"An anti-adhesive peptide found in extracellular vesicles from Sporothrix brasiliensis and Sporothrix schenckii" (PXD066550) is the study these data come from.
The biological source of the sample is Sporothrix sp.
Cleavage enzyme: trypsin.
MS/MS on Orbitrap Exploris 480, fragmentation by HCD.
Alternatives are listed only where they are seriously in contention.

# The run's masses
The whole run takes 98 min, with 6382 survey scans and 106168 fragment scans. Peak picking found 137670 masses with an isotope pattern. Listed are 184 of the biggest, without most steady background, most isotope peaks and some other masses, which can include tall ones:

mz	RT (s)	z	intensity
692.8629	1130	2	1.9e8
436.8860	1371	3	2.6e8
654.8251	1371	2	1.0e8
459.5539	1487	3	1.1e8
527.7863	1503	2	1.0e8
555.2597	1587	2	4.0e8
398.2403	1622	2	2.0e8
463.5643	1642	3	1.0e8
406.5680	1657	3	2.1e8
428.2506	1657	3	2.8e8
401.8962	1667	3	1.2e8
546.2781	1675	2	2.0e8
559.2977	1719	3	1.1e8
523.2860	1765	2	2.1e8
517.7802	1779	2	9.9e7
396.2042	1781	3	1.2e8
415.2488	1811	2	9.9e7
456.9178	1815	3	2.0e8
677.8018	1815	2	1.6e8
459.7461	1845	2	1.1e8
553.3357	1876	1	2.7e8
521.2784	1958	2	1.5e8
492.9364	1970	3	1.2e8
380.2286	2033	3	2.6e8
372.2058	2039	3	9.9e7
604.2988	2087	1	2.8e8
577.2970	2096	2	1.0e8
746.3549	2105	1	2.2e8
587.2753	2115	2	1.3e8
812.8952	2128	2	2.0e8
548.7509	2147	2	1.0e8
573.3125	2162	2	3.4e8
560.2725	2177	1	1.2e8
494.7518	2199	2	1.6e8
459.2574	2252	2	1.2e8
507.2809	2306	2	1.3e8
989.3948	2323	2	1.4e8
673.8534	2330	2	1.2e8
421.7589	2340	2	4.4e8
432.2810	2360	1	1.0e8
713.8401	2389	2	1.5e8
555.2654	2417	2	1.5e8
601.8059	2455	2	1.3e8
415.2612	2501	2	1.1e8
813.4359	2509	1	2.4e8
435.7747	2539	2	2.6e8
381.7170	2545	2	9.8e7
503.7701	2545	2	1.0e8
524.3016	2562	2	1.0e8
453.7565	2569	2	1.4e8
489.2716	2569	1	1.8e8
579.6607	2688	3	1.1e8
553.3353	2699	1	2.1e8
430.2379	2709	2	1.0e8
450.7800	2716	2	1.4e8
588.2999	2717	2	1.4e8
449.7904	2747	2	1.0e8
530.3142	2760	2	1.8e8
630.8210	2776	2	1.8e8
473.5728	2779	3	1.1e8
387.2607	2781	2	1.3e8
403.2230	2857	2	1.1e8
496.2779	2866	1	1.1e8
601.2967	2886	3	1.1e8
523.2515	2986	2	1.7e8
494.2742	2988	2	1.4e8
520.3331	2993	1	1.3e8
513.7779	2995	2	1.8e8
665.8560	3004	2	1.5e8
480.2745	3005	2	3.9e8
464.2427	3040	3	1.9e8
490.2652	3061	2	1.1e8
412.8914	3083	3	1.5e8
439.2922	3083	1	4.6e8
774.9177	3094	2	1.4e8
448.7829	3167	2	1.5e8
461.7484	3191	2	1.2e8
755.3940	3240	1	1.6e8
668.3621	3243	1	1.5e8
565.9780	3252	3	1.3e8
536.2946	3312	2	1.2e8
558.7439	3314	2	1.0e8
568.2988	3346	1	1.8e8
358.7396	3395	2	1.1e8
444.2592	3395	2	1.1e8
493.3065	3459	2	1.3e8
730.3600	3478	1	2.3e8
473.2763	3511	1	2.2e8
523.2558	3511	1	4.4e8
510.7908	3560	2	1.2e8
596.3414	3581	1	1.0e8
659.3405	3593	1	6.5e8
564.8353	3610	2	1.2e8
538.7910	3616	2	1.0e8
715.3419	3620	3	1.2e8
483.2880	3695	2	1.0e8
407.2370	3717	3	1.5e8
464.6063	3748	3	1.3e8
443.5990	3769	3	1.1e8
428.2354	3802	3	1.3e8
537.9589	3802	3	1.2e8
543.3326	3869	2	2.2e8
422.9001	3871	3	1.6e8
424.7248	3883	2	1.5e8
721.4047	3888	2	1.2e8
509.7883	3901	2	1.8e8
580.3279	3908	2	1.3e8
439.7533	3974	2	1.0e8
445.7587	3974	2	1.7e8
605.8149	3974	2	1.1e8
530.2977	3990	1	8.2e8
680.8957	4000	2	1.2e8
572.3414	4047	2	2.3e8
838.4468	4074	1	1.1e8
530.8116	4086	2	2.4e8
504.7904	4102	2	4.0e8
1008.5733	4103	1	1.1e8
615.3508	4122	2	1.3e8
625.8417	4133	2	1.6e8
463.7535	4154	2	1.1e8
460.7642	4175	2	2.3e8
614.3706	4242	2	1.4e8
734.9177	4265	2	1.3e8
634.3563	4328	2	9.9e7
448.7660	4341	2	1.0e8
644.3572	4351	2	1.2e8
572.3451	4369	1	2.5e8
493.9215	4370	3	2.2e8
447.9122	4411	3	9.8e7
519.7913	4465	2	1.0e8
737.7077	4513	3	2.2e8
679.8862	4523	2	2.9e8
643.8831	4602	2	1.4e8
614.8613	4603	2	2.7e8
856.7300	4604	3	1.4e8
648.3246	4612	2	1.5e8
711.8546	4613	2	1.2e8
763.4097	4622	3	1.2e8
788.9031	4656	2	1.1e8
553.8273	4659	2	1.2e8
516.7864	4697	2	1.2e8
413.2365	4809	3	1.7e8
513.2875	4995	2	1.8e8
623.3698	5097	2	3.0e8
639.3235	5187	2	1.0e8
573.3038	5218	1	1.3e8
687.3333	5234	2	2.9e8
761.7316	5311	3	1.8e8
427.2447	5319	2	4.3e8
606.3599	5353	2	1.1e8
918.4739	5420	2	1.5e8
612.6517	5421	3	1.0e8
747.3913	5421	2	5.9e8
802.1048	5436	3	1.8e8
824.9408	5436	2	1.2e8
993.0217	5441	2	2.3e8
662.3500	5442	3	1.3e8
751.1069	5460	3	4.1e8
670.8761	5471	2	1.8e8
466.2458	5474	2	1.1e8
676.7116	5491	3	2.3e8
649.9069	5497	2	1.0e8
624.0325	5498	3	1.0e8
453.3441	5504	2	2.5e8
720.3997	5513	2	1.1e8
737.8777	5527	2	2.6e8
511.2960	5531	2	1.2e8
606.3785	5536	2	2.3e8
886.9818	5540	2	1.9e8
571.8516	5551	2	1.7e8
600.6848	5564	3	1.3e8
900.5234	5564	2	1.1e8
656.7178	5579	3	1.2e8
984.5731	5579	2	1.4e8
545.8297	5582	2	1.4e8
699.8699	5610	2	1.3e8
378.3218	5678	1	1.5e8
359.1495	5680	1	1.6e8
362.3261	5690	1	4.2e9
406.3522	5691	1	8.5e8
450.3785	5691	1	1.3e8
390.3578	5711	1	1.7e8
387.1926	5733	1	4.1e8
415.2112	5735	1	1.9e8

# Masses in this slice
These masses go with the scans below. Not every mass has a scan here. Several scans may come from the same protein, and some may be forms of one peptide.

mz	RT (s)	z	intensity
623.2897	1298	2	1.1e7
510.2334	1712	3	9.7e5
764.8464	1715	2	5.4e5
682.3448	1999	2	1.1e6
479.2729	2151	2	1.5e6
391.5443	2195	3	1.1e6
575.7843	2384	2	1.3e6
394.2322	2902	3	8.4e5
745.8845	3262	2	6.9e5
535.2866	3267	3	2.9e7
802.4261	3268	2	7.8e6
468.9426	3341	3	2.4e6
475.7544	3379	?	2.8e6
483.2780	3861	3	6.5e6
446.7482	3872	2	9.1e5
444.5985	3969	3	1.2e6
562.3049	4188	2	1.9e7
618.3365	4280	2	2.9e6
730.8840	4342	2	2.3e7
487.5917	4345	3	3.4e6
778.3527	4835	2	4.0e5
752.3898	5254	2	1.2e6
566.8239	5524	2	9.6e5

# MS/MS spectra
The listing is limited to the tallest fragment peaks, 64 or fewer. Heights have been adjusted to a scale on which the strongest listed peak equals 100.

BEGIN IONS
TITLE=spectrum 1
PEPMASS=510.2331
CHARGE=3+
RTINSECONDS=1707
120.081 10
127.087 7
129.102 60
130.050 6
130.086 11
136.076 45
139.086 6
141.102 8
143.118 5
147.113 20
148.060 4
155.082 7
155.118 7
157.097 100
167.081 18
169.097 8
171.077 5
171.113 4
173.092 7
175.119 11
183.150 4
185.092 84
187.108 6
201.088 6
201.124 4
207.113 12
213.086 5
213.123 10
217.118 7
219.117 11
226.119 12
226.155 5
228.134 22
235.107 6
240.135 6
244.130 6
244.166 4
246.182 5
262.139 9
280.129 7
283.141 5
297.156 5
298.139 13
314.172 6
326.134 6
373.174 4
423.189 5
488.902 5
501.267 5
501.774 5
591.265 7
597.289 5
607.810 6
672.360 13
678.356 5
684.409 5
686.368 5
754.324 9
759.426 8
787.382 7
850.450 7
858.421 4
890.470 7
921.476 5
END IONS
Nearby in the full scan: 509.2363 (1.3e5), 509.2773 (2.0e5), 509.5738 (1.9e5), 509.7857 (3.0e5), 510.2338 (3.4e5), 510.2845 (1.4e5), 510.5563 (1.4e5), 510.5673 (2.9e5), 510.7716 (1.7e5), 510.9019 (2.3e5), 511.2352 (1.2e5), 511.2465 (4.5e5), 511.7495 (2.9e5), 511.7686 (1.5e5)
Peak annotations: y1 +K = 147.113; y2 +D = 262.139; y5 +AEE = 591.265; y6 +Y = 754.324; y1-H2O = 129.102; y1-NH3 = 130.086; y2-H2O = 244.130; y3-H2O = 373.174; a2 = 219.117; p-CH4SO³⁺ = 488.902; immonium Y = 136.076
Possible sequences:
* M(ox)VAEAEKYAEEDK (confidence 0.90)
Protein: Endoplasmic reticulum chaperone BiP (KAR2, A0ABP0BN77, Sporothrix eucalyptigena)

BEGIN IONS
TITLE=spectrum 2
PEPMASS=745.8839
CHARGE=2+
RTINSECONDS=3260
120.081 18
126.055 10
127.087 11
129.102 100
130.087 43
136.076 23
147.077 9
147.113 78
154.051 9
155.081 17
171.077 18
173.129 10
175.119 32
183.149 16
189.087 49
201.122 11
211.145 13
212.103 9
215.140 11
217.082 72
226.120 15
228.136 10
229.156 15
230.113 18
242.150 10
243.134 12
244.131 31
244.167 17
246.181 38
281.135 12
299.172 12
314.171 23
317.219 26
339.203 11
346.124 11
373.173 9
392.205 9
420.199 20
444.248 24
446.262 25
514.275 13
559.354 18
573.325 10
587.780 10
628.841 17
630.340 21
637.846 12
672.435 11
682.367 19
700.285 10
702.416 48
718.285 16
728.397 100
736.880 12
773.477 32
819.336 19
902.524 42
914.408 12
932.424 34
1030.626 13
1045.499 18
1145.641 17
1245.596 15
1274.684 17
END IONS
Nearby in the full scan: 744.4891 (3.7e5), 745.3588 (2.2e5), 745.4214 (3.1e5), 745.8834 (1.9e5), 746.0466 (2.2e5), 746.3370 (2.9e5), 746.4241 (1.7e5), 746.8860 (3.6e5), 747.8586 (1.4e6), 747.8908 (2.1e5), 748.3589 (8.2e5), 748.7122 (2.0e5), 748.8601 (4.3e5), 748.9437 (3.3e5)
Peak annotations: y1 +K = 147.113; y2 +V = 246.181; y3 +A = 317.219; y4 +E = 446.262; y6 +II = 672.435; y7 +T = 773.477; y8 +E = 902.524; y10 +DK = 1145.641; y10²⁺ = 573.325; y11 +E = 1274.684; y11²⁺ = 637.846; b2 +SE = 217.082; b3 +E = 346.124; b6 +DKE = 718.285; b7 +T = 819.336; b8 +I = 932.424; b9 +I = 1045.499; b10²⁺ +E = 587.780; b11 +A = 1245.596; y1-H2O = 129.102; y1-NH3 = 130.087; y2-NH3 = 229.156; y11-H2O²⁺ = 628.841; b6-H2O = 700.285; b8-H2O = 914.408; a2 = 189.087; p-H2O²⁺ = 736.880; internal TI = 215.140; internal IE = 243.134; internal DK = 244.131; internal IEA = 314.171; internal EDK = 373.173
Possible sequences:
* SEEDKETIIEAVK (confidence 0.99)
Protein: Endoplasmic reticulum chaperone BiP (KAR2, A0ABP0BN77, Sporothrix eucalyptigena)

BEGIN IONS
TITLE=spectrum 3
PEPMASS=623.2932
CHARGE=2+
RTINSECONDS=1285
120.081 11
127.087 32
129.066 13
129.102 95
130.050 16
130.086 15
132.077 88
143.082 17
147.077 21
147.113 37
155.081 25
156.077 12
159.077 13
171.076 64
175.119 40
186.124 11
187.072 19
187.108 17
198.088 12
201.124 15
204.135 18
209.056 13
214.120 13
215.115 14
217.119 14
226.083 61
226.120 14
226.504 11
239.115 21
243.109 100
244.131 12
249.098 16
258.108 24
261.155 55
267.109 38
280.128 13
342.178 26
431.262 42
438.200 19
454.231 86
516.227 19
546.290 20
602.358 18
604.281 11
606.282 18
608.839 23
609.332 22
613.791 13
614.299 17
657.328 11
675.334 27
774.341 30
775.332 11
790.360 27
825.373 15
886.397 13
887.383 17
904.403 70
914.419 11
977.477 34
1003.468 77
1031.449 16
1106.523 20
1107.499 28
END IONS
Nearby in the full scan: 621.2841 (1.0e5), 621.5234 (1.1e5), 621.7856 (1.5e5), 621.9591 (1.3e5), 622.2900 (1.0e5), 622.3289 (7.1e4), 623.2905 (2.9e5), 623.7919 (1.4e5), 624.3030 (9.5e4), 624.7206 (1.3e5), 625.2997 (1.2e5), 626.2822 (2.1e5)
Peak annotations: y1 +K = 147.113; y2 +G = 204.135; y3 +G = 261.155; y5 +GL = 431.262; y6 +D = 546.290; y7 +E = 675.334; y8 +D = 790.360; y9 +N = 904.403; y10 +V = 1003.468; b2 +NQ = 243.109; b3 +V = 342.178; y1-H2O = 129.102; y1-NH3 = 130.086; y2-H2O = 186.124; y2-NH3 = 187.108; y3-NH3 = 244.131; y7-H2O = 657.328; y9-H2O = 886.397; y9-NH3 = 887.383; b2-NH3 = 226.083; a2 = 215.115
Possible sequences:
* NQVNDEDGLGGK (confidence 0.99)
Protein: Endoplasmic reticulum chaperone BiP (KAR2, A0ABP0BN77, Sporothrix eucalyptigena)

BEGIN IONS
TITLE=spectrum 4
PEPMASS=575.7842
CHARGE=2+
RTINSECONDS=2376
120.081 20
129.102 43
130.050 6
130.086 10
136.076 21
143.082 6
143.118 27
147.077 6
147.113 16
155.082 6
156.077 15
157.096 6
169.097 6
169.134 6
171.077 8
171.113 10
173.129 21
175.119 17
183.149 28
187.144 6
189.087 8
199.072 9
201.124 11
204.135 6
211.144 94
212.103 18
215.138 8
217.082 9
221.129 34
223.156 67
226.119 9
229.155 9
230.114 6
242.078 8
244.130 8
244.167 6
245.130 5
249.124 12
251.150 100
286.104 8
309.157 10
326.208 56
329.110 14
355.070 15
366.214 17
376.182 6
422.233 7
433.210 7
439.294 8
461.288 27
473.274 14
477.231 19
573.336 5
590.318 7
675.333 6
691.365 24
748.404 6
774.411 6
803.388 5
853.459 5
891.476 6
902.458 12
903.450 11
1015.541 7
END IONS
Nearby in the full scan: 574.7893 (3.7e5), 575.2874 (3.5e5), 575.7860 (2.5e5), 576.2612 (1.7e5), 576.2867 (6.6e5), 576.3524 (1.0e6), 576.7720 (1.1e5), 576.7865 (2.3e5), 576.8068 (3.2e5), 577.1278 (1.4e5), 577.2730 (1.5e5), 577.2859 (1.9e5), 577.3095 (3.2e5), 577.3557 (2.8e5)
Peak annotations: y1 +K = 147.113; y3 +ND = 376.182; y4 +T = 477.231; y5 +I = 590.318; y6 +T = 691.365; y8 +SI = 891.476; y1-H2O = 129.102; y1-NH3 = 130.086; y2-H2O = 244.130; b2-H2O = 242.078; b3-H2O = 329.110
Possible sequences:
* (carb)-SESITITNDK (confidence 0.40)
* none of these (confidence 0.60)
Protein: Endoplasmic reticulum chaperone BiP (KAR2, A0ABP0BN77, Sporothrix eucalyptigena), if the peptide is right

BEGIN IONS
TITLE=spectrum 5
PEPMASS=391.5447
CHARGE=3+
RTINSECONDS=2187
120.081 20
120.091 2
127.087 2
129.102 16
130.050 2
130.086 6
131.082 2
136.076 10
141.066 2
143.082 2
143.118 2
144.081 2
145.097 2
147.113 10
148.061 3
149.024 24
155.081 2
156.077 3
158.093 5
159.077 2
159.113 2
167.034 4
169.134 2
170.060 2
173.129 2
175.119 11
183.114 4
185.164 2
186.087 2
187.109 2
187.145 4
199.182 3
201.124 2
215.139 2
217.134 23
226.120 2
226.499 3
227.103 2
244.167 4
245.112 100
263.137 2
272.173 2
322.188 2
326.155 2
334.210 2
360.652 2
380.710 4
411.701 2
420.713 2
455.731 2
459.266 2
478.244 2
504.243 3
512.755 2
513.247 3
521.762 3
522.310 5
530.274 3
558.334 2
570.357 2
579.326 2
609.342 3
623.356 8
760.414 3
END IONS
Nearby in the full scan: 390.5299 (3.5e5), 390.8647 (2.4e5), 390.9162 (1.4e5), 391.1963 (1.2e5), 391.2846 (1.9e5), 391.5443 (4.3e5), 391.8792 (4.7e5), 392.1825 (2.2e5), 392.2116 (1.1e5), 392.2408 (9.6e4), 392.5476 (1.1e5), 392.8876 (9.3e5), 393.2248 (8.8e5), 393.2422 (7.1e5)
Peak annotations: y1 +R = 175.119; y2 +F = 322.188; y4 +SL = 522.310; y5 +T = 623.356; y6 +H = 760.414; y6²⁺ = 380.710; y9²⁺ +NAN = 530.274; y1-NH3 = 158.093; y9-NH3²⁺ = 521.762; immonium F = 120.081
Possible sequences:
* LNANHTSLFR (confidence 0.99)
Protein: Aminopeptidase (APE2, A0ABP0CY74, Sporothrix eucalyptigena)

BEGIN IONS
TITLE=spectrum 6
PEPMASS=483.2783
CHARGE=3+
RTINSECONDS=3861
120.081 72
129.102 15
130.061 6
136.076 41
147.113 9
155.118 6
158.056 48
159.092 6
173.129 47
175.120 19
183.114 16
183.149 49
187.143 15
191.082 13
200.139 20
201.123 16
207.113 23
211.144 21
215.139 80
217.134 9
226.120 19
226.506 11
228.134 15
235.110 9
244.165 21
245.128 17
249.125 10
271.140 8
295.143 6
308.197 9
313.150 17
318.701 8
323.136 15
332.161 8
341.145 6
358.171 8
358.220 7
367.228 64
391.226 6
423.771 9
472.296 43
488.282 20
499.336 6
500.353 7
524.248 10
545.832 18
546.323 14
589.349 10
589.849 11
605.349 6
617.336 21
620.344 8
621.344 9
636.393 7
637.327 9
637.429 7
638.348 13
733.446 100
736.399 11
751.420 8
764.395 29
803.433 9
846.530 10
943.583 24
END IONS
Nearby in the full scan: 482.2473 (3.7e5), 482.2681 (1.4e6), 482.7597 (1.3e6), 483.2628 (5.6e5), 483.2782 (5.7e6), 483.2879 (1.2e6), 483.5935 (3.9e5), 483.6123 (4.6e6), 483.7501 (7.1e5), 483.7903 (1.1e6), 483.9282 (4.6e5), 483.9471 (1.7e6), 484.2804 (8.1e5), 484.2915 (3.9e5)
Peak annotations: y1 +K = 147.113; y2 +P = 244.165; y4 +RV = 499.336; y5 +H = 636.393; y5²⁺ = 318.701; y6 +P = 733.446; y6²⁺ = 367.228; y7 +L = 846.530; y7²⁺ = 423.771; y8 +P = 943.583; y8²⁺ = 472.296; y9²⁺ +F = 545.832; y10²⁺ +S = 589.349; b1 +(carb)-N = 158.056; b2 +L = 271.140; b3 +S = 358.171; y1-H2O = 129.102; b3-NH3 = 341.145; a1 = 130.061; internal PLP = 308.197; internal SFP = 332.161; immonium F = 120.081; y10²⁺ M+1 = 589.849
Possible sequences:
* (carb)-NLSFPLPHRVPK (confidence 0.85)
* none of these (confidence 0.15)
Protein: 60S ribosomal protein L20 (RPL20B, A0ABP0DFL9, Sporothrix epigloea)

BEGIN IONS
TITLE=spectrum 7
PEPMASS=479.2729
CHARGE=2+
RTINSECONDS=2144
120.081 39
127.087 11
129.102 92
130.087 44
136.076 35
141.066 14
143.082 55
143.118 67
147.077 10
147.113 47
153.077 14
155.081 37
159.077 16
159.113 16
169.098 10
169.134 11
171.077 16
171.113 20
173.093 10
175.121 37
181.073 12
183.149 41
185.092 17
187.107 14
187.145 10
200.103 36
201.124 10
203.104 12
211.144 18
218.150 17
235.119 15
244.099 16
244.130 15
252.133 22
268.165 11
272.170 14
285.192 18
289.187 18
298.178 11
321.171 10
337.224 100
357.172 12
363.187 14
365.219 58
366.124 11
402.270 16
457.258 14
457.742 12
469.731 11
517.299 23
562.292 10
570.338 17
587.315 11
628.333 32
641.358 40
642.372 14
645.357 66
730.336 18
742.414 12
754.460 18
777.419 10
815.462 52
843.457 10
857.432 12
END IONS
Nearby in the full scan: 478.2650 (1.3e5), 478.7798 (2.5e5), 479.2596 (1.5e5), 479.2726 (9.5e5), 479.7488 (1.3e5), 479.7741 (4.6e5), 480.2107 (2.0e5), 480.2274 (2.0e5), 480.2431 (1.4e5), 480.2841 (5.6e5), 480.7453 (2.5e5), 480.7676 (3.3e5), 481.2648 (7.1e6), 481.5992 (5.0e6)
Peak annotations: y1 +K = 147.113; y2 +A = 218.150; y3 +A = 289.187; y4 +L = 402.270; y5 +D = 517.299; y6 +Q = 645.357; y8 +GI = 815.462; b2 +AA = 143.082; b3 +G = 200.103; y1-H2O = 129.102; y1-NH3 = 130.087; y2-NH3 = 201.124; y6-NH3 = 628.333
Possible sequences:
* AAGIQDLAAK (confidence 0.99)
Protein: 28S ribosomal protein S5, mitochondrial (MRPS5, A0ABP0C4R9, Sporothrix eucalyptigena)

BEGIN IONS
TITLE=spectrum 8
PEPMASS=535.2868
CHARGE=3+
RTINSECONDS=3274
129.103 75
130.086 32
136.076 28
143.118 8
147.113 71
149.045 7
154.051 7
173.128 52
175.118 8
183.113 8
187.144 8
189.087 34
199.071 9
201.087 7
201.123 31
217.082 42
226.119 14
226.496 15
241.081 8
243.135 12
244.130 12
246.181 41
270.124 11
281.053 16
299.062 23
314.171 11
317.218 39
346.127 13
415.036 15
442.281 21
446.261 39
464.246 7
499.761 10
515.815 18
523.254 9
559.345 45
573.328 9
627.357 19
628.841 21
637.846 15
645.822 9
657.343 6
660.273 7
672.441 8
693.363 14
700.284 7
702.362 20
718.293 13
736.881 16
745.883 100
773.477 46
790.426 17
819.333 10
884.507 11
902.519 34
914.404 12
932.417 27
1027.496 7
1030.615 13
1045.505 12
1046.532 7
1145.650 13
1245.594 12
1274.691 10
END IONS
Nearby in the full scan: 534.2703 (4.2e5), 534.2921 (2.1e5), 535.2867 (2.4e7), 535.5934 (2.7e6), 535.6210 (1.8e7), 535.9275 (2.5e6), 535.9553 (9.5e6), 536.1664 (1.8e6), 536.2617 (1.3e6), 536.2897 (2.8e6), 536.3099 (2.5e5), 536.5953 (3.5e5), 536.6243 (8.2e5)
Relative to scan 2, the neutral mass is about 113.09 Da heavier. Shared peaks include that scan's y3, y4, y7, y8, y10, y10²⁺, y11 and y11²⁺. Moved by the same mass: that scan's b7 to 932.417 (b8 here), b8 to 1045.505 (b9 here).
Peak annotations: y1 +K = 147.113; y2 +V = 246.181; y3 +A = 317.218; y4 +E = 446.261; y5 +I = 559.345; y7 +TI = 773.477; y8 +E = 902.519; y9 +K = 1030.615; y9²⁺ = 515.815; y10 +D = 1145.650; y10²⁺ = 573.328; y11 +E = 1274.691; y11²⁺ = 637.846; y12²⁺ +E = 702.362; y13²⁺ +S = 745.883; b2 +IS = 201.123; b8 = 932.417; b9 +I = 1045.505; b9²⁺ = 523.254; y1-H2O = 129.103; y1-NH3 = 130.086; y8-H2O = 884.507; y11-H2O²⁺ = 628.841; y12-H2O²⁺ = 693.363; y13-H2O²⁺ = 736.881; b2-H2O = 183.113; b8-H2O = 914.404; b9-H2O = 1027.496; a2 = 173.128; internal SE-CO = 189.087; internal SE-H2O = 199.071; internal EA = 201.087; internal SE = 217.082; internal IE = 243.135; internal DK = 244.130; internal IEA = 314.171; internal SEE = 346.127
Possible sequences:
* ISEEDKETIIEAVK (confidence 0.99)
Protein: Endoplasmic reticulum chaperone BiP (KAR2, A0ABP0BN77, Sporothrix eucalyptigena)

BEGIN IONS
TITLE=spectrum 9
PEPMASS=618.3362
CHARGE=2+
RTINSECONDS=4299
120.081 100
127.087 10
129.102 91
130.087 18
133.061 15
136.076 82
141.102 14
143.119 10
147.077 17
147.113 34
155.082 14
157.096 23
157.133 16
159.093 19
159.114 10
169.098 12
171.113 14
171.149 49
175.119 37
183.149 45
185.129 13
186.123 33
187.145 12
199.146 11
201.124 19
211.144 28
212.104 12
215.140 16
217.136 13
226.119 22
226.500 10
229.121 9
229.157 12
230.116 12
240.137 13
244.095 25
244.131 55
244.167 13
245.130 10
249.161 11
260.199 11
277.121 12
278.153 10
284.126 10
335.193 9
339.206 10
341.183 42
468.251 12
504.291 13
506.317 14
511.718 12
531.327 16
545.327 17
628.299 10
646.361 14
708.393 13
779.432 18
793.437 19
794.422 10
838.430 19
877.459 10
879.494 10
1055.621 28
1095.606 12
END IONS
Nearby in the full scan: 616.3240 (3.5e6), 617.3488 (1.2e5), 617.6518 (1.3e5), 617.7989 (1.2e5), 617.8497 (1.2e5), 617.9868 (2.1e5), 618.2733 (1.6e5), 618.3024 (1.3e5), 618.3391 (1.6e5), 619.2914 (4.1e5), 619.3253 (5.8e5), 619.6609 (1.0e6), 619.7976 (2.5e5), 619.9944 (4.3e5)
Peak annotations: y1 +K = 147.113; y3 +TS = 335.193; y5 +PI = 545.327; y6 +Y = 708.393; y7 +A = 779.432; b1 +(carb)-L = 157.096; b2 +S = 244.131; y1-NH3 = 130.087; b2-H2O = 226.119; a1 = 129.102; immonium Y = 136.076
Possible sequences:
* (carb)-LSNVAYPITSK (confidence 0.85)
* none of these (confidence 0.15)
Protein: Endoplasmic reticulum chaperone BiP (KAR2, A0ABP0BN77, Sporothrix eucalyptigena)

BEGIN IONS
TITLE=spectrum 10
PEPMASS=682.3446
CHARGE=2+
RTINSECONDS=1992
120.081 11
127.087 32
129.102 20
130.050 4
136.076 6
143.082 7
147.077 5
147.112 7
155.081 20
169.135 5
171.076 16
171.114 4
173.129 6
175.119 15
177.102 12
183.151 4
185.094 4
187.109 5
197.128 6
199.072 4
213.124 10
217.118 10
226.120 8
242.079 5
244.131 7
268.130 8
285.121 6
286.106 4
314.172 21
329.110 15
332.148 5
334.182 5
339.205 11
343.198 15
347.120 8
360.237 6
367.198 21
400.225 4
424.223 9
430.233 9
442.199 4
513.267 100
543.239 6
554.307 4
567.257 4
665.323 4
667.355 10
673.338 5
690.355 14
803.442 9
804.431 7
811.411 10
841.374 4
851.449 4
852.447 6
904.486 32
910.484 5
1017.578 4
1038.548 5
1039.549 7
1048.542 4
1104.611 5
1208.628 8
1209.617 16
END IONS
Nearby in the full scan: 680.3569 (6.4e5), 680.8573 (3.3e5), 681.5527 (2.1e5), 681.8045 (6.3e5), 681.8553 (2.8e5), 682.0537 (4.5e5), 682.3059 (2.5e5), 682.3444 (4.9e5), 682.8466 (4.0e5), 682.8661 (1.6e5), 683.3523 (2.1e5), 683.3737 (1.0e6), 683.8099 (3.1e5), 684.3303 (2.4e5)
Peak annotations: y1 +R = 175.119; y3 +KG = 360.237; y6 +TND = 690.355; y7 +I = 803.442; y8 +T = 904.486; y9 +I = 1017.578; y10 +S = 1104.611; b3 +(carb)-SES = 347.120; b2-H2O = 242.079; b3-H2O = 329.110; b4-H2O = 442.199; b5-H2O = 543.239; p-H2O²⁺ = 673.338
Possible sequences:
* (carb)-SESITITNDKGR (confidence 0.85)
* none of these (confidence 0.15)
Protein: Endoplasmic reticulum chaperone BiP (KAR2, A0ABP0BN77, Sporothrix eucalyptigena)

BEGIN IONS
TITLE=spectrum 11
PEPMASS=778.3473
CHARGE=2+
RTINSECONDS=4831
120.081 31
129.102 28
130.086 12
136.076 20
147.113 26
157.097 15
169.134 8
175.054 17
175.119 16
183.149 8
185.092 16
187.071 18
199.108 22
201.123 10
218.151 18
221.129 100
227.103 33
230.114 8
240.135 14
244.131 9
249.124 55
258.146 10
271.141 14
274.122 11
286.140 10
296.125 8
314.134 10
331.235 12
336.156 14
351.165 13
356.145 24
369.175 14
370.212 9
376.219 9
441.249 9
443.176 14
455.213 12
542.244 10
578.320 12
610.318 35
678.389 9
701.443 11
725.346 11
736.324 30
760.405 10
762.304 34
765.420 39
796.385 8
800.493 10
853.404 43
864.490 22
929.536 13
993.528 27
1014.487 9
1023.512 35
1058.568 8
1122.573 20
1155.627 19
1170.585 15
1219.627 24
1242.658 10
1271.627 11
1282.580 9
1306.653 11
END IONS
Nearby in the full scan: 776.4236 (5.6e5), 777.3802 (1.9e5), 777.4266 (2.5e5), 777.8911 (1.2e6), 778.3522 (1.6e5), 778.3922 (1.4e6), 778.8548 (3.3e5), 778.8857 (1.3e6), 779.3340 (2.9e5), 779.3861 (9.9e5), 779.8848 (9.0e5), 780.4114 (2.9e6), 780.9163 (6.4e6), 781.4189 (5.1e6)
Peak annotations: none
Possible sequences: not identified

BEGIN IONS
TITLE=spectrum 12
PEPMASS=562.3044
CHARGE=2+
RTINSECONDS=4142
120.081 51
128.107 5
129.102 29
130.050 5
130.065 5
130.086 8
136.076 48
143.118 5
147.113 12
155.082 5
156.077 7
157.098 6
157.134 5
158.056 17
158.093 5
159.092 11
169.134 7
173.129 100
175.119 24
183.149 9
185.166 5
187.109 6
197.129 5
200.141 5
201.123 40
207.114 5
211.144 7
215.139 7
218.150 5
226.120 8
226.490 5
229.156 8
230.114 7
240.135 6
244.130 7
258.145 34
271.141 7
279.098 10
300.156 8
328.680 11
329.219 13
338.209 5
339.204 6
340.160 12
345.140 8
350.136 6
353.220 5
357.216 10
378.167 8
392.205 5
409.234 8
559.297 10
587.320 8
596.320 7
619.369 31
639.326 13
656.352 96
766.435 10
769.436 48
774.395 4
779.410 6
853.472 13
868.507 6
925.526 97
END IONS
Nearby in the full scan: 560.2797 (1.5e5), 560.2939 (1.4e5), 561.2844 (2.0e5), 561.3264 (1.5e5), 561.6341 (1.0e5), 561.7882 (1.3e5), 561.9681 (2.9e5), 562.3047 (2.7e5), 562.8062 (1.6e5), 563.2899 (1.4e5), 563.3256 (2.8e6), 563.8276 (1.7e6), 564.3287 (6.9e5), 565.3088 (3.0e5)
Compared with scan 6, the neutral mass is about 324.22 Da lighter. Shared peaks include that scan's b1 and b2. Shifted by that mass: scan 6's y4 to 175.119 (y1 here), y6 to 409.234 (y3 here), y8 to 619.369 (y5 here).
Peak annotations: y1 +R = 175.119; y3 +PH = 409.234; y5 +PL = 619.369; y6 +F = 766.435; y7 +S = 853.472; b1 +(carb)-N = 158.056; b2 +L = 271.141; y1-NH3 = 158.093; y3-NH3 = 392.205; b3-H2O = 340.160; immonium F = 120.081
Possible sequences:
* (carb)-NLSFPLPHR (confidence 0.80)
* none of these (confidence 0.20)
Protein: 60S ribosomal protein L20 (RPL20B, A0ABP0DFL9, Sporothrix epigloea), if the peptide is right

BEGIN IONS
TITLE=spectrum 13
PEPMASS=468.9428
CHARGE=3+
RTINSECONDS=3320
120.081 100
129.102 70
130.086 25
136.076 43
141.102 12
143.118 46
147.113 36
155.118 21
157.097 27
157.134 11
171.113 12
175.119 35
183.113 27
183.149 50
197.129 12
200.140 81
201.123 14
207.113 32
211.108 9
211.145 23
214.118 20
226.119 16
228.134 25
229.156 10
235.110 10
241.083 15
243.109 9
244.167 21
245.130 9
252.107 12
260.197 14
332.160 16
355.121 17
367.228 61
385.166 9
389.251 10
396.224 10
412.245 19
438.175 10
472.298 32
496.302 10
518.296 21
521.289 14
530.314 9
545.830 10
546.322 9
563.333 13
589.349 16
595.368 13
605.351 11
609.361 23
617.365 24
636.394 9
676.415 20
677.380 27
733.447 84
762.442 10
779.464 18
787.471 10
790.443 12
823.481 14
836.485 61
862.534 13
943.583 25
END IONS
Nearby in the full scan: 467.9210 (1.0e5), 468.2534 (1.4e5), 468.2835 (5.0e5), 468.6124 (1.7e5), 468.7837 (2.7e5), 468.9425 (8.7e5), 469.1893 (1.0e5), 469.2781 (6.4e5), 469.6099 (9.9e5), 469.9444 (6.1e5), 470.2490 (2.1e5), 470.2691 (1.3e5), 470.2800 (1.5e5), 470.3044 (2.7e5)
Against scan 6, this peptide measures about 43.01 Da lighter. Shared peaks include scan 6's y2, y5, y6, y6²⁺, y8, y8²⁺, y9²⁺ and y10²⁺. Moved by the same mass: scan 6's b2 to 228.134.
Peak annotations: y1 +K = 147.113; y2 +P = 244.167; y5 +HRV = 636.394; y6 +P = 733.447; y6²⁺ = 367.228; y8 +PL = 943.583; y8²⁺ = 472.298; y9²⁺ +F = 545.830; y10²⁺ +S = 589.349; b2 +NL = 228.134; y1-H2O = 129.102; y1-NH3 = 130.086; b2-NH3 = 211.108; a2 = 200.140; internal SFP = 332.160; immonium F = 120.081
Possible sequences:
* NLSFPLPHRVPK (confidence 0.99)
Protein: 60S ribosomal protein L20 (RPL20B, A0ABP0DFL9, Sporothrix epigloea)

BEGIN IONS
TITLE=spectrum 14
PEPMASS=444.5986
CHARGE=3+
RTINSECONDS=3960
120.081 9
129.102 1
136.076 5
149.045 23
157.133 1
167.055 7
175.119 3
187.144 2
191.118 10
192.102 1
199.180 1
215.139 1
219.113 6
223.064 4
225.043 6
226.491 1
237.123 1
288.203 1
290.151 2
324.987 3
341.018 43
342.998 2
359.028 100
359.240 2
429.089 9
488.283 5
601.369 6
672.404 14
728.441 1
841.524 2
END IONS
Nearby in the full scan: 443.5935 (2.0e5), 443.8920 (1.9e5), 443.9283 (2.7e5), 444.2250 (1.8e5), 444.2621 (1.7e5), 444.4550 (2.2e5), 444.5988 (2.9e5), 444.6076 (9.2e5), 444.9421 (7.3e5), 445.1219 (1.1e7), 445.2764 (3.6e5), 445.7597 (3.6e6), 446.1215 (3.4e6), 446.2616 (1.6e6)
Peak annotations: y1 +R = 175.119; y2 +I = 288.203; a2 = 157.133
Possible sequences:
* IAHPNVAEVLIR (confidence 0.40)
* none of these (confidence 0.60)
Protein: DNA-directed RNA polymerase II core subunit (RPB11, A0ABP0ASN5, Sporothrix eucalyptigena), if the peptide is right

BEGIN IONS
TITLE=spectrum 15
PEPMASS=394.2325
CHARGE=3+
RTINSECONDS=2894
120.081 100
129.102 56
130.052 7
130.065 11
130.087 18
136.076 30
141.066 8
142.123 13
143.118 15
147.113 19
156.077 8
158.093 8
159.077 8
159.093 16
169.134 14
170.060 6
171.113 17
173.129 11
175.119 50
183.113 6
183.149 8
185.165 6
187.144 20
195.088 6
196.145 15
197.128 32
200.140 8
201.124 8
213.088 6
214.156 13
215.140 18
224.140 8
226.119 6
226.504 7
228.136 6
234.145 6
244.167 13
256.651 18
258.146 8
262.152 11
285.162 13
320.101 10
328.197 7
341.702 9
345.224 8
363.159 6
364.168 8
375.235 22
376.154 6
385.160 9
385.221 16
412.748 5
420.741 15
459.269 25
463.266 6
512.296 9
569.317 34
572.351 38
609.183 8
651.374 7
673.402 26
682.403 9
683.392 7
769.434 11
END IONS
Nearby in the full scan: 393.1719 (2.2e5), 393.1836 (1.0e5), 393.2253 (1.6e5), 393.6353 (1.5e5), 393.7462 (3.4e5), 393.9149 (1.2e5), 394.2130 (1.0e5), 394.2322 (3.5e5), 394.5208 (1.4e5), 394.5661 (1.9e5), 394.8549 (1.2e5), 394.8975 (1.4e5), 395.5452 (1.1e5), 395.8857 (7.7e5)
Peak annotations: y1 +R = 175.119; y2 +S = 262.152; y3 +L = 375.235; y4 +H = 512.296; y4²⁺ = 256.651; y5 +G = 569.317; y5²⁺ = 285.162; y6 +L = 682.403; y6²⁺ = 341.702; y7 +S = 769.434; y7²⁺ = 385.221; y8²⁺ +A = 420.741; y1-NH3 = 158.093; b2-H2O = 224.140; a2 = 214.156; internal VAS = 258.146
Possible sequences:
* QLVASLGHLSR (confidence 0.99)
Protein: DNA-directed RNA polymerase II core subunit (RPB11, A0ABP0ASN5, Sporothrix eucalyptigena)

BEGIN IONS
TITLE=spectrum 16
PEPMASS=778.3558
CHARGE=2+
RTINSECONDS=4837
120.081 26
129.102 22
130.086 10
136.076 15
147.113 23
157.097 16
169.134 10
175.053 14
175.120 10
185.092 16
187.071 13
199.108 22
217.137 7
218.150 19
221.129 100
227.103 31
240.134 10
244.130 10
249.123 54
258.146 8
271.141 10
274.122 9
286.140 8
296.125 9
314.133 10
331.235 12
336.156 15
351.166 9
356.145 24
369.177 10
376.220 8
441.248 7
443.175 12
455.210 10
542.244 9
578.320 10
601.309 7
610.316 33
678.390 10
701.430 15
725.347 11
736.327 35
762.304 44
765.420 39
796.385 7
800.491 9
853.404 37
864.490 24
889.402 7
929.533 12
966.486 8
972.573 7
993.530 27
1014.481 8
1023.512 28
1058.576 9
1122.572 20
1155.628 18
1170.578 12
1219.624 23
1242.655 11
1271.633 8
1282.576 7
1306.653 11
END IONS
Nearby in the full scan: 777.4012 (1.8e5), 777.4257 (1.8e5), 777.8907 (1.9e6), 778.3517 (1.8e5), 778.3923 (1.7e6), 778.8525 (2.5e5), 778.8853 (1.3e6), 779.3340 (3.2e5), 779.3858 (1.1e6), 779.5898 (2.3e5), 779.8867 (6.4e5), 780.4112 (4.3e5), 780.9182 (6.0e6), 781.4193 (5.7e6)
Peak annotations: none
Possible sequences: no reliable match

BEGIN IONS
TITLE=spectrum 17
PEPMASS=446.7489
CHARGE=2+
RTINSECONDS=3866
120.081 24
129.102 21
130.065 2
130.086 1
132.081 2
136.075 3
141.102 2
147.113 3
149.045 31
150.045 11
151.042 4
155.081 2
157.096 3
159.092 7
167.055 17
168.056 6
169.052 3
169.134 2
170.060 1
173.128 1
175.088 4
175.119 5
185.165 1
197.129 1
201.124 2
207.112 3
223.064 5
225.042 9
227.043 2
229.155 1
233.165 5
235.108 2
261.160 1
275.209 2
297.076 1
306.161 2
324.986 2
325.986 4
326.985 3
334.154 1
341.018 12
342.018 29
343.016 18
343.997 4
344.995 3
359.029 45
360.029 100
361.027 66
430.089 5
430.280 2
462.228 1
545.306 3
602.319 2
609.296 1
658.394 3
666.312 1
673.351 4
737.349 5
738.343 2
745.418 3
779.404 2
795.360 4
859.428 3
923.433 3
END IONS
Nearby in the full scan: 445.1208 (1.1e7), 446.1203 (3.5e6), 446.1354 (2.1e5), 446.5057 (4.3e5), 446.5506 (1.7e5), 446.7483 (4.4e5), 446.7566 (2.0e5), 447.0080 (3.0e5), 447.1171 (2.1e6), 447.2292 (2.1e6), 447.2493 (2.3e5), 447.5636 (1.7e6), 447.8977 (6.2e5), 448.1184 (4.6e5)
Peak annotations: y1 +R = 175.119; y4 +LAA = 430.280; y5 +D = 545.306; y6 +L = 658.394; y7 +S = 745.418; b2 +FS = 235.108; a2 = 207.112; immonium F = 120.081
Possible sequences:
* FSLDLAAR (confidence 0.90)
Protein: Aminopeptidase (APE2, A0ABP0CY74, Sporothrix eucalyptigena)

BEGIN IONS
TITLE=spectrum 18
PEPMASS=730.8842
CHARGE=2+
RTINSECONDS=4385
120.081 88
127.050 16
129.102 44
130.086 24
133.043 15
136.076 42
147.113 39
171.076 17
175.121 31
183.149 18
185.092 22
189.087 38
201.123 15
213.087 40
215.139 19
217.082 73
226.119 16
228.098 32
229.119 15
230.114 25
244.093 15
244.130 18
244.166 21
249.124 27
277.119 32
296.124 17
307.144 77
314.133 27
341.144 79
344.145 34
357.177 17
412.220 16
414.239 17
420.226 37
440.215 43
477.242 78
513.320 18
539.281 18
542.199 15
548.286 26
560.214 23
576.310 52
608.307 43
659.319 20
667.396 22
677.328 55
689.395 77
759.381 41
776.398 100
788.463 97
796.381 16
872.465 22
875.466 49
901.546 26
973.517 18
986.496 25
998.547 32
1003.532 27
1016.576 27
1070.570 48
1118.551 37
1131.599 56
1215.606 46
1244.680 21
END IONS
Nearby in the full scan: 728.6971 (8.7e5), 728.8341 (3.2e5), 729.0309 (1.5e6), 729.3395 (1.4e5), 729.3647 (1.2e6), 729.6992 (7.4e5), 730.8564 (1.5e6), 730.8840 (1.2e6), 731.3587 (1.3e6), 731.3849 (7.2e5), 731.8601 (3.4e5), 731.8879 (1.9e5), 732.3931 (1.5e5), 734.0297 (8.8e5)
Peak annotations: y1 +R = 175.121; y4 +GST = 420.226; y5 +G = 477.242; y6 +V = 576.310; y7 +L = 689.395; y8 +V = 788.463; y9 +I = 901.546; y10 +D = 1016.576; y11 +D = 1131.599; y12 +I = 1244.680; b2 +SE = 217.082; b5 +IDD = 560.214; a2 = 189.087; internal IDD = 344.145
Possible sequences:
* SEIDDIVLVGGSTR (confidence 0.99)
Protein: Endoplasmic reticulum chaperone BiP (KAR2, A0ABP0BN77, Sporothrix eucalyptigena)

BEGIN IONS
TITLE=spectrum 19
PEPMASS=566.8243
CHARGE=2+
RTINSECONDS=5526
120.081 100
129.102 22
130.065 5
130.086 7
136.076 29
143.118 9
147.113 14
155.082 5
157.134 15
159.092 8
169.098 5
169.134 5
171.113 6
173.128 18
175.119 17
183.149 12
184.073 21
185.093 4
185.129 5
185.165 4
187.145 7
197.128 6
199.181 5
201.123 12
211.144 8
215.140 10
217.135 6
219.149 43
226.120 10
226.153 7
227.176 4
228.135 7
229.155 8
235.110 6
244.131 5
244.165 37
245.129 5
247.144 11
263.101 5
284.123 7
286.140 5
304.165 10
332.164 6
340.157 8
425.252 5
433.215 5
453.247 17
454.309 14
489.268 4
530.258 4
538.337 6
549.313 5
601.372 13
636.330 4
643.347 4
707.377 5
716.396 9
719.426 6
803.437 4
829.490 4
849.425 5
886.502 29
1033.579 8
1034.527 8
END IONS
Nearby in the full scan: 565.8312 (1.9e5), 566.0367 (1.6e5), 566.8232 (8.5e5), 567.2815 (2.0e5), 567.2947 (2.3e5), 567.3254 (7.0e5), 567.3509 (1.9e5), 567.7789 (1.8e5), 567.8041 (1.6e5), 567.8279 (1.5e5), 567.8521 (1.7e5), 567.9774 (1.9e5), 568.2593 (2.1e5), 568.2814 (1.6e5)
Peak annotations: y1 +K = 147.113; y2 +P = 244.165; y5 +FPL = 601.372; y6 +D = 716.396; y7 +I = 829.490; y8 +G = 886.502; y9 +F = 1033.579; b2 +VF = 247.144; b3 +G = 304.165; y1-H2O = 129.102; y1-NH3 = 130.086; y2-H2O = 226.153; a2 = 219.149; internal GI-CO = 143.118; internal GI = 171.113; internal PL-CO = 183.149; internal PL = 211.144; internal FP-CO = 217.135; internal DF-CO = 235.110; internal FP = 245.129; internal DF = 263.101; internal GID = 286.140; immonium F = 120.081
Possible sequences:
* VFGIDFPLPK (confidence 0.99)
Protein: Aminopeptidase (APE2, A0ABP0CY74, Sporothrix eucalyptigena)

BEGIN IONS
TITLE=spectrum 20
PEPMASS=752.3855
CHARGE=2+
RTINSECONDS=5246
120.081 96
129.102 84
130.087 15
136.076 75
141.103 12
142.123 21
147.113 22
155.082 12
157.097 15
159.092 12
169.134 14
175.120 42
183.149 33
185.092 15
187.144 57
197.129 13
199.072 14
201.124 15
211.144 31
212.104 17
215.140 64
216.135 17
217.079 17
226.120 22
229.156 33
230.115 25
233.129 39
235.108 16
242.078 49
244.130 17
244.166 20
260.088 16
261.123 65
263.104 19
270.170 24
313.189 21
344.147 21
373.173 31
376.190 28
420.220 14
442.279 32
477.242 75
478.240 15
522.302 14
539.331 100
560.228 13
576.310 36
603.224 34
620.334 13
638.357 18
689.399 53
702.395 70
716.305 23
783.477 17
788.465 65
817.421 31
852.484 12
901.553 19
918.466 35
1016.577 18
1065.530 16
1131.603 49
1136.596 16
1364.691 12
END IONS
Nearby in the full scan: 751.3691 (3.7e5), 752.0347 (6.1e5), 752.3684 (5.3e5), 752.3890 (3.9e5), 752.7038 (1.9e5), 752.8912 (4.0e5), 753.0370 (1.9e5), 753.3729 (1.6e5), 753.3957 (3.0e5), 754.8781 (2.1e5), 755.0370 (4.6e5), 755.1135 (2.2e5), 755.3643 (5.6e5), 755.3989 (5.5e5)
Compared with scan 18, the neutral mass is about 43.00 Da heavier. Recurring here: scan 18's y4, y5, y6, y7, y8, y9, y10 and y11. Shifted by that mass: that scan's b2 to 260.088, b5 to 603.224.
Peak annotations: y1 +R = 175.120; y4 +GST = 420.220; y5 +G = 477.242; y6 +V = 576.310; y7 +L = 689.399; y8 +V = 788.465; y9 +I = 901.553; y10 +D = 1016.577; y11 +D = 1131.603; b2 +(carb)-SE = 260.088; b3 +I = 373.173; b5 +DD = 603.224; b6 +I = 716.305; y9-H2O²⁺ = 442.279; b2-H2O = 242.078; internal IDD = 344.147
Possible sequences:
* (carb)-SEIDDIVLVGGSTR (confidence 0.85)
* none of these (confidence 0.15)
Protein: Endoplasmic reticulum chaperone BiP (KAR2, A0ABP0BN77, Sporothrix eucalyptigena)

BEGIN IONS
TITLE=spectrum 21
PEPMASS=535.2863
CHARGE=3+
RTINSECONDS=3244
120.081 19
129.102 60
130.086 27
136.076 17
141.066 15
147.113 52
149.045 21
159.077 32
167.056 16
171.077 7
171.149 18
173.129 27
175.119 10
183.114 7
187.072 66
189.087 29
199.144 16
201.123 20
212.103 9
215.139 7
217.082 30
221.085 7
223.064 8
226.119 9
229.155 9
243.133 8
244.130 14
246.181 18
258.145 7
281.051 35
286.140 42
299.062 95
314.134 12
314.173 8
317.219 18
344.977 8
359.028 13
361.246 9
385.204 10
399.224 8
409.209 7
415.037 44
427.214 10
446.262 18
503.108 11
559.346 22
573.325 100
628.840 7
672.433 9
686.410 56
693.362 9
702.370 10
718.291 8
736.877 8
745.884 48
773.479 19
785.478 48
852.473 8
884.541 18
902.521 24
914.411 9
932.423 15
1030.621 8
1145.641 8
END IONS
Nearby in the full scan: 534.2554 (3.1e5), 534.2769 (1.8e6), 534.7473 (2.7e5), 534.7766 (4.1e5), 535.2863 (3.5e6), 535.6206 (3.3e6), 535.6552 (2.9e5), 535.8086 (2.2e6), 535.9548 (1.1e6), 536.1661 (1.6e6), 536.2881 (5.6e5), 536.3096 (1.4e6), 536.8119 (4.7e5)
The same precursor as scan 8. The peaks in common include scan 8's y5, y7, y8, y9, y10, y10²⁺, y12²⁺ and y13²⁺.
Peak annotations: y1 +K = 147.113; y2 +V = 246.181; y3 +A = 317.219; y4 +E = 446.262; y5 +I = 559.346; y6 +I = 672.433; y7 +T = 773.479; y8 +E = 902.521; y9 +K = 1030.621; y10 +D = 1145.641; y10²⁺ = 573.325; y12²⁺ +EE = 702.370; y13²⁺ +S = 745.884; b2 +IS = 201.123; b8 = 932.423; y1-H2O = 129.102; y1-NH3 = 130.086; y2-NH3 = 229.155; y11-H2O²⁺ = 628.840; y12-H2O²⁺ = 693.362; y13-H2O²⁺ = 736.877; b2-H2O = 183.114; b8-H2O = 914.411; a2 = 173.129; internal IEA = 314.173
Possible sequences:
* ISEEDKETIIEAVK (confidence 0.99)
Protein: Endoplasmic reticulum chaperone BiP (KAR2, A0ABP0BN77, Sporothrix eucalyptigena)

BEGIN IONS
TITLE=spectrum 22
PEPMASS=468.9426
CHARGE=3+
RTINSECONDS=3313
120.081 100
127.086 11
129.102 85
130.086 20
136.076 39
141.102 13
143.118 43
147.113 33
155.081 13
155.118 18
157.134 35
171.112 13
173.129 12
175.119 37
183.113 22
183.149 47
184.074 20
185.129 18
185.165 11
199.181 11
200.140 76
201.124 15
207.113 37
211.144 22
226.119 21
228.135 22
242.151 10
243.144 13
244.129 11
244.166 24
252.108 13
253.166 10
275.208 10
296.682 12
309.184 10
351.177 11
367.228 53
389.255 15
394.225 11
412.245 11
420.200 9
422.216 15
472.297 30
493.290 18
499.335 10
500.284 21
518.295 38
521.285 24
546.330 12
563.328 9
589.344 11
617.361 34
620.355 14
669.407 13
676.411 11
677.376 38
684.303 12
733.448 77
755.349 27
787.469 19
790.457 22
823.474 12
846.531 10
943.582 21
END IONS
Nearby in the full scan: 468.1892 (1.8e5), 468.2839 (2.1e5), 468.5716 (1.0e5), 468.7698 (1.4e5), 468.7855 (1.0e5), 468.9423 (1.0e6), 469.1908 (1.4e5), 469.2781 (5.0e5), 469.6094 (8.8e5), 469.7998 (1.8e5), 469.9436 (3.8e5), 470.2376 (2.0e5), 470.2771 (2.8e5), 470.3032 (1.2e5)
The same precursor as scan 13 and at about the same time. The peaks in common include that scan's b2, y1, y2, y6, y6²⁺, y8, y8²⁺ and y10²⁺.
Peak annotations: y1 +K = 147.113; y2 +P = 244.166; y4 +RV = 499.335; y6 +PH = 733.448; y6²⁺ = 367.228; y7 +L = 846.531; y8 +P = 943.582; y8²⁺ = 472.297; y10²⁺ +SF = 589.344; b2 +NL = 228.135; y1-H2O = 129.102; y1-NH3 = 130.086; a2 = 200.140; immonium F = 120.081
Possible sequences:
* NLSFPLPHRVPK (confidence 0.99)
Protein: 60S ribosomal protein L20 (RPL20B, A0ABP0DFL9, Sporothrix epigloea)

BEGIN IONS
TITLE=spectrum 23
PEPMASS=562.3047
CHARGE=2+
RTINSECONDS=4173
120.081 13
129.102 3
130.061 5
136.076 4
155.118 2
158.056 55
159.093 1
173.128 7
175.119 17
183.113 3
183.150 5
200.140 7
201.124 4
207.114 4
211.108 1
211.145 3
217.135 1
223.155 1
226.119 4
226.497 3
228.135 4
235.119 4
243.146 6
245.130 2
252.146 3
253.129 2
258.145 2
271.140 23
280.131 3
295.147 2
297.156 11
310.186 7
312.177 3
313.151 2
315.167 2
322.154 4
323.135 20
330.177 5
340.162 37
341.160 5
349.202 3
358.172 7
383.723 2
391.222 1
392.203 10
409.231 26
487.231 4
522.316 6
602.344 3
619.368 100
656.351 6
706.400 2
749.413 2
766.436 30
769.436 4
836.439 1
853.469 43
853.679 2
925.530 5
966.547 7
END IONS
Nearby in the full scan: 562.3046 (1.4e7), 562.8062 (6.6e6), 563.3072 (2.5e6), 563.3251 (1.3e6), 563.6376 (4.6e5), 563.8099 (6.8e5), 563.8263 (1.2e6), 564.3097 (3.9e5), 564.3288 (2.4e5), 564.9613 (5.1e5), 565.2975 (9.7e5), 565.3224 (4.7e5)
Relative to scan 6, this peptide measures about 324.22 Da lighter. Shared peaks include scan 6's b1, b2 and b3. Moved by the same mass: that scan's y4 to 175.119 (y1 here), y5 to 312.177 (y2 here), y6 to 409.231 (y3 here), y7 to 522.316 (y4 here), y8 to 619.368 (y5 here).
Peak annotations: y1 +R = 175.119; y2 +H = 312.177; y3 +P = 409.231; y4 +L = 522.316; y5 +P = 619.368; y5²⁺ = 310.186; y6 +F = 766.436; y6²⁺ = 383.723; y7 +S = 853.469; y8 +L = 966.547; b1 +(carb)-N = 158.056; b2 +L = 271.140; b3 +S = 358.172; y3-H2O = 391.222; y3-NH3 = 392.203; y5-NH3 = 602.344; y6-NH3 = 749.413; y7-NH3 = 836.439; b2-H2O = 253.129; b3-H2O = 340.162; b4-H2O = 487.231; a1 = 130.061; a2 = 243.146; a3 = 330.177; internal LS-CO = 173.128; internal LS-H2O = 183.113; internal PL-CO = 183.150; internal LS = 201.124; internal PL = 211.145; internal FP-CO = 217.135; internal PH = 235.119; internal FP = 245.130; immonium F = 120.081
Possible sequences:
* (carb)-NLSFPLPHR (confidence 0.90)
Protein: 60S ribosomal protein L20 (RPL20B, A0ABP0DFL9, Sporothrix epigloea)

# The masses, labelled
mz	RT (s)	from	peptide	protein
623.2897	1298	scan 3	NQVNDEDGLGGK	KAR2
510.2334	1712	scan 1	M(ox)VAEAEKYAEEDK	KAR2
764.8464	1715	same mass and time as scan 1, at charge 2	M(ox)VAEAEKYAEEDK	KAR2
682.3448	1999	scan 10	(carb)-SESITITNDKGR	KAR2
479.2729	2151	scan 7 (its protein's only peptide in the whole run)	AAGIQDLAAK	MRPS5 (rests on one peptide)
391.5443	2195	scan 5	LNANHTSLFR	APE2
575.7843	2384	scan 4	(carb)-SESITITNDK (only a guess)	KAR2, if the peptide is right
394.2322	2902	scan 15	QLVASLGHLSR	RPB11
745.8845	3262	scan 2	SEEDKETIIEAVK	KAR2
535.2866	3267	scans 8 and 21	ISEEDKETIIEAVK	KAR2
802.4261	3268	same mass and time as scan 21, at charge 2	ISEEDKETIIEAVK	KAR2
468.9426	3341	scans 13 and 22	NLSFPLPHRVPK	RPL20B
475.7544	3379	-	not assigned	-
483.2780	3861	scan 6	(carb)-NLSFPLPHRVPK	RPL20B
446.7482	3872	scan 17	FSLDLAAR	APE2
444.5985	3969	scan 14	IAHPNVAEVLIR (only a guess)	RPB11, if the peptide is right
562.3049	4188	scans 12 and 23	(carb)-NLSFPLPHR	RPL20B
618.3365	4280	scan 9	(carb)-LSNVAYPITSK	KAR2
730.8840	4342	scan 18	SEIDDIVLVGGSTR	KAR2
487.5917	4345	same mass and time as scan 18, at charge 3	SEIDDIVLVGGSTR	KAR2
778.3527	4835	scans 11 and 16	not assigned	-
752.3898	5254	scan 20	(carb)-SEIDDIVLVGGSTR	KAR2
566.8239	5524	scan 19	VFGIDFPLPK	APE2

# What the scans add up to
- Scans 1, 2, 3, 8, 9, 10, 18, 20 and 21: 7 peptides of Endoplasmic reticulum chaperone BiP (KAR2, A0ABP0BN77, Sporothrix eucalyptigena). These scans cover residues 366-379, 533-544, 553-565, 586-611 and 636-646 of its 665 residues. Scan 4 may belong here too.
- Scans 5, 17 and 19: 3 peptides of Aminopeptidase (APE2, A0ABP0CY74, Sporothrix eucalyptigena). These scans cover residues 251-258, 266-275 and 544-553 of its 882 residues.
- Scans 6, 13, 22 and 23: 2 peptides of 60S ribosomal protein L20 (RPL20B, A0ABP0DFL9, Sporothrix epigloea). These scans cover residues 147-158 of its 174 residues. Scan 12 may belong here too.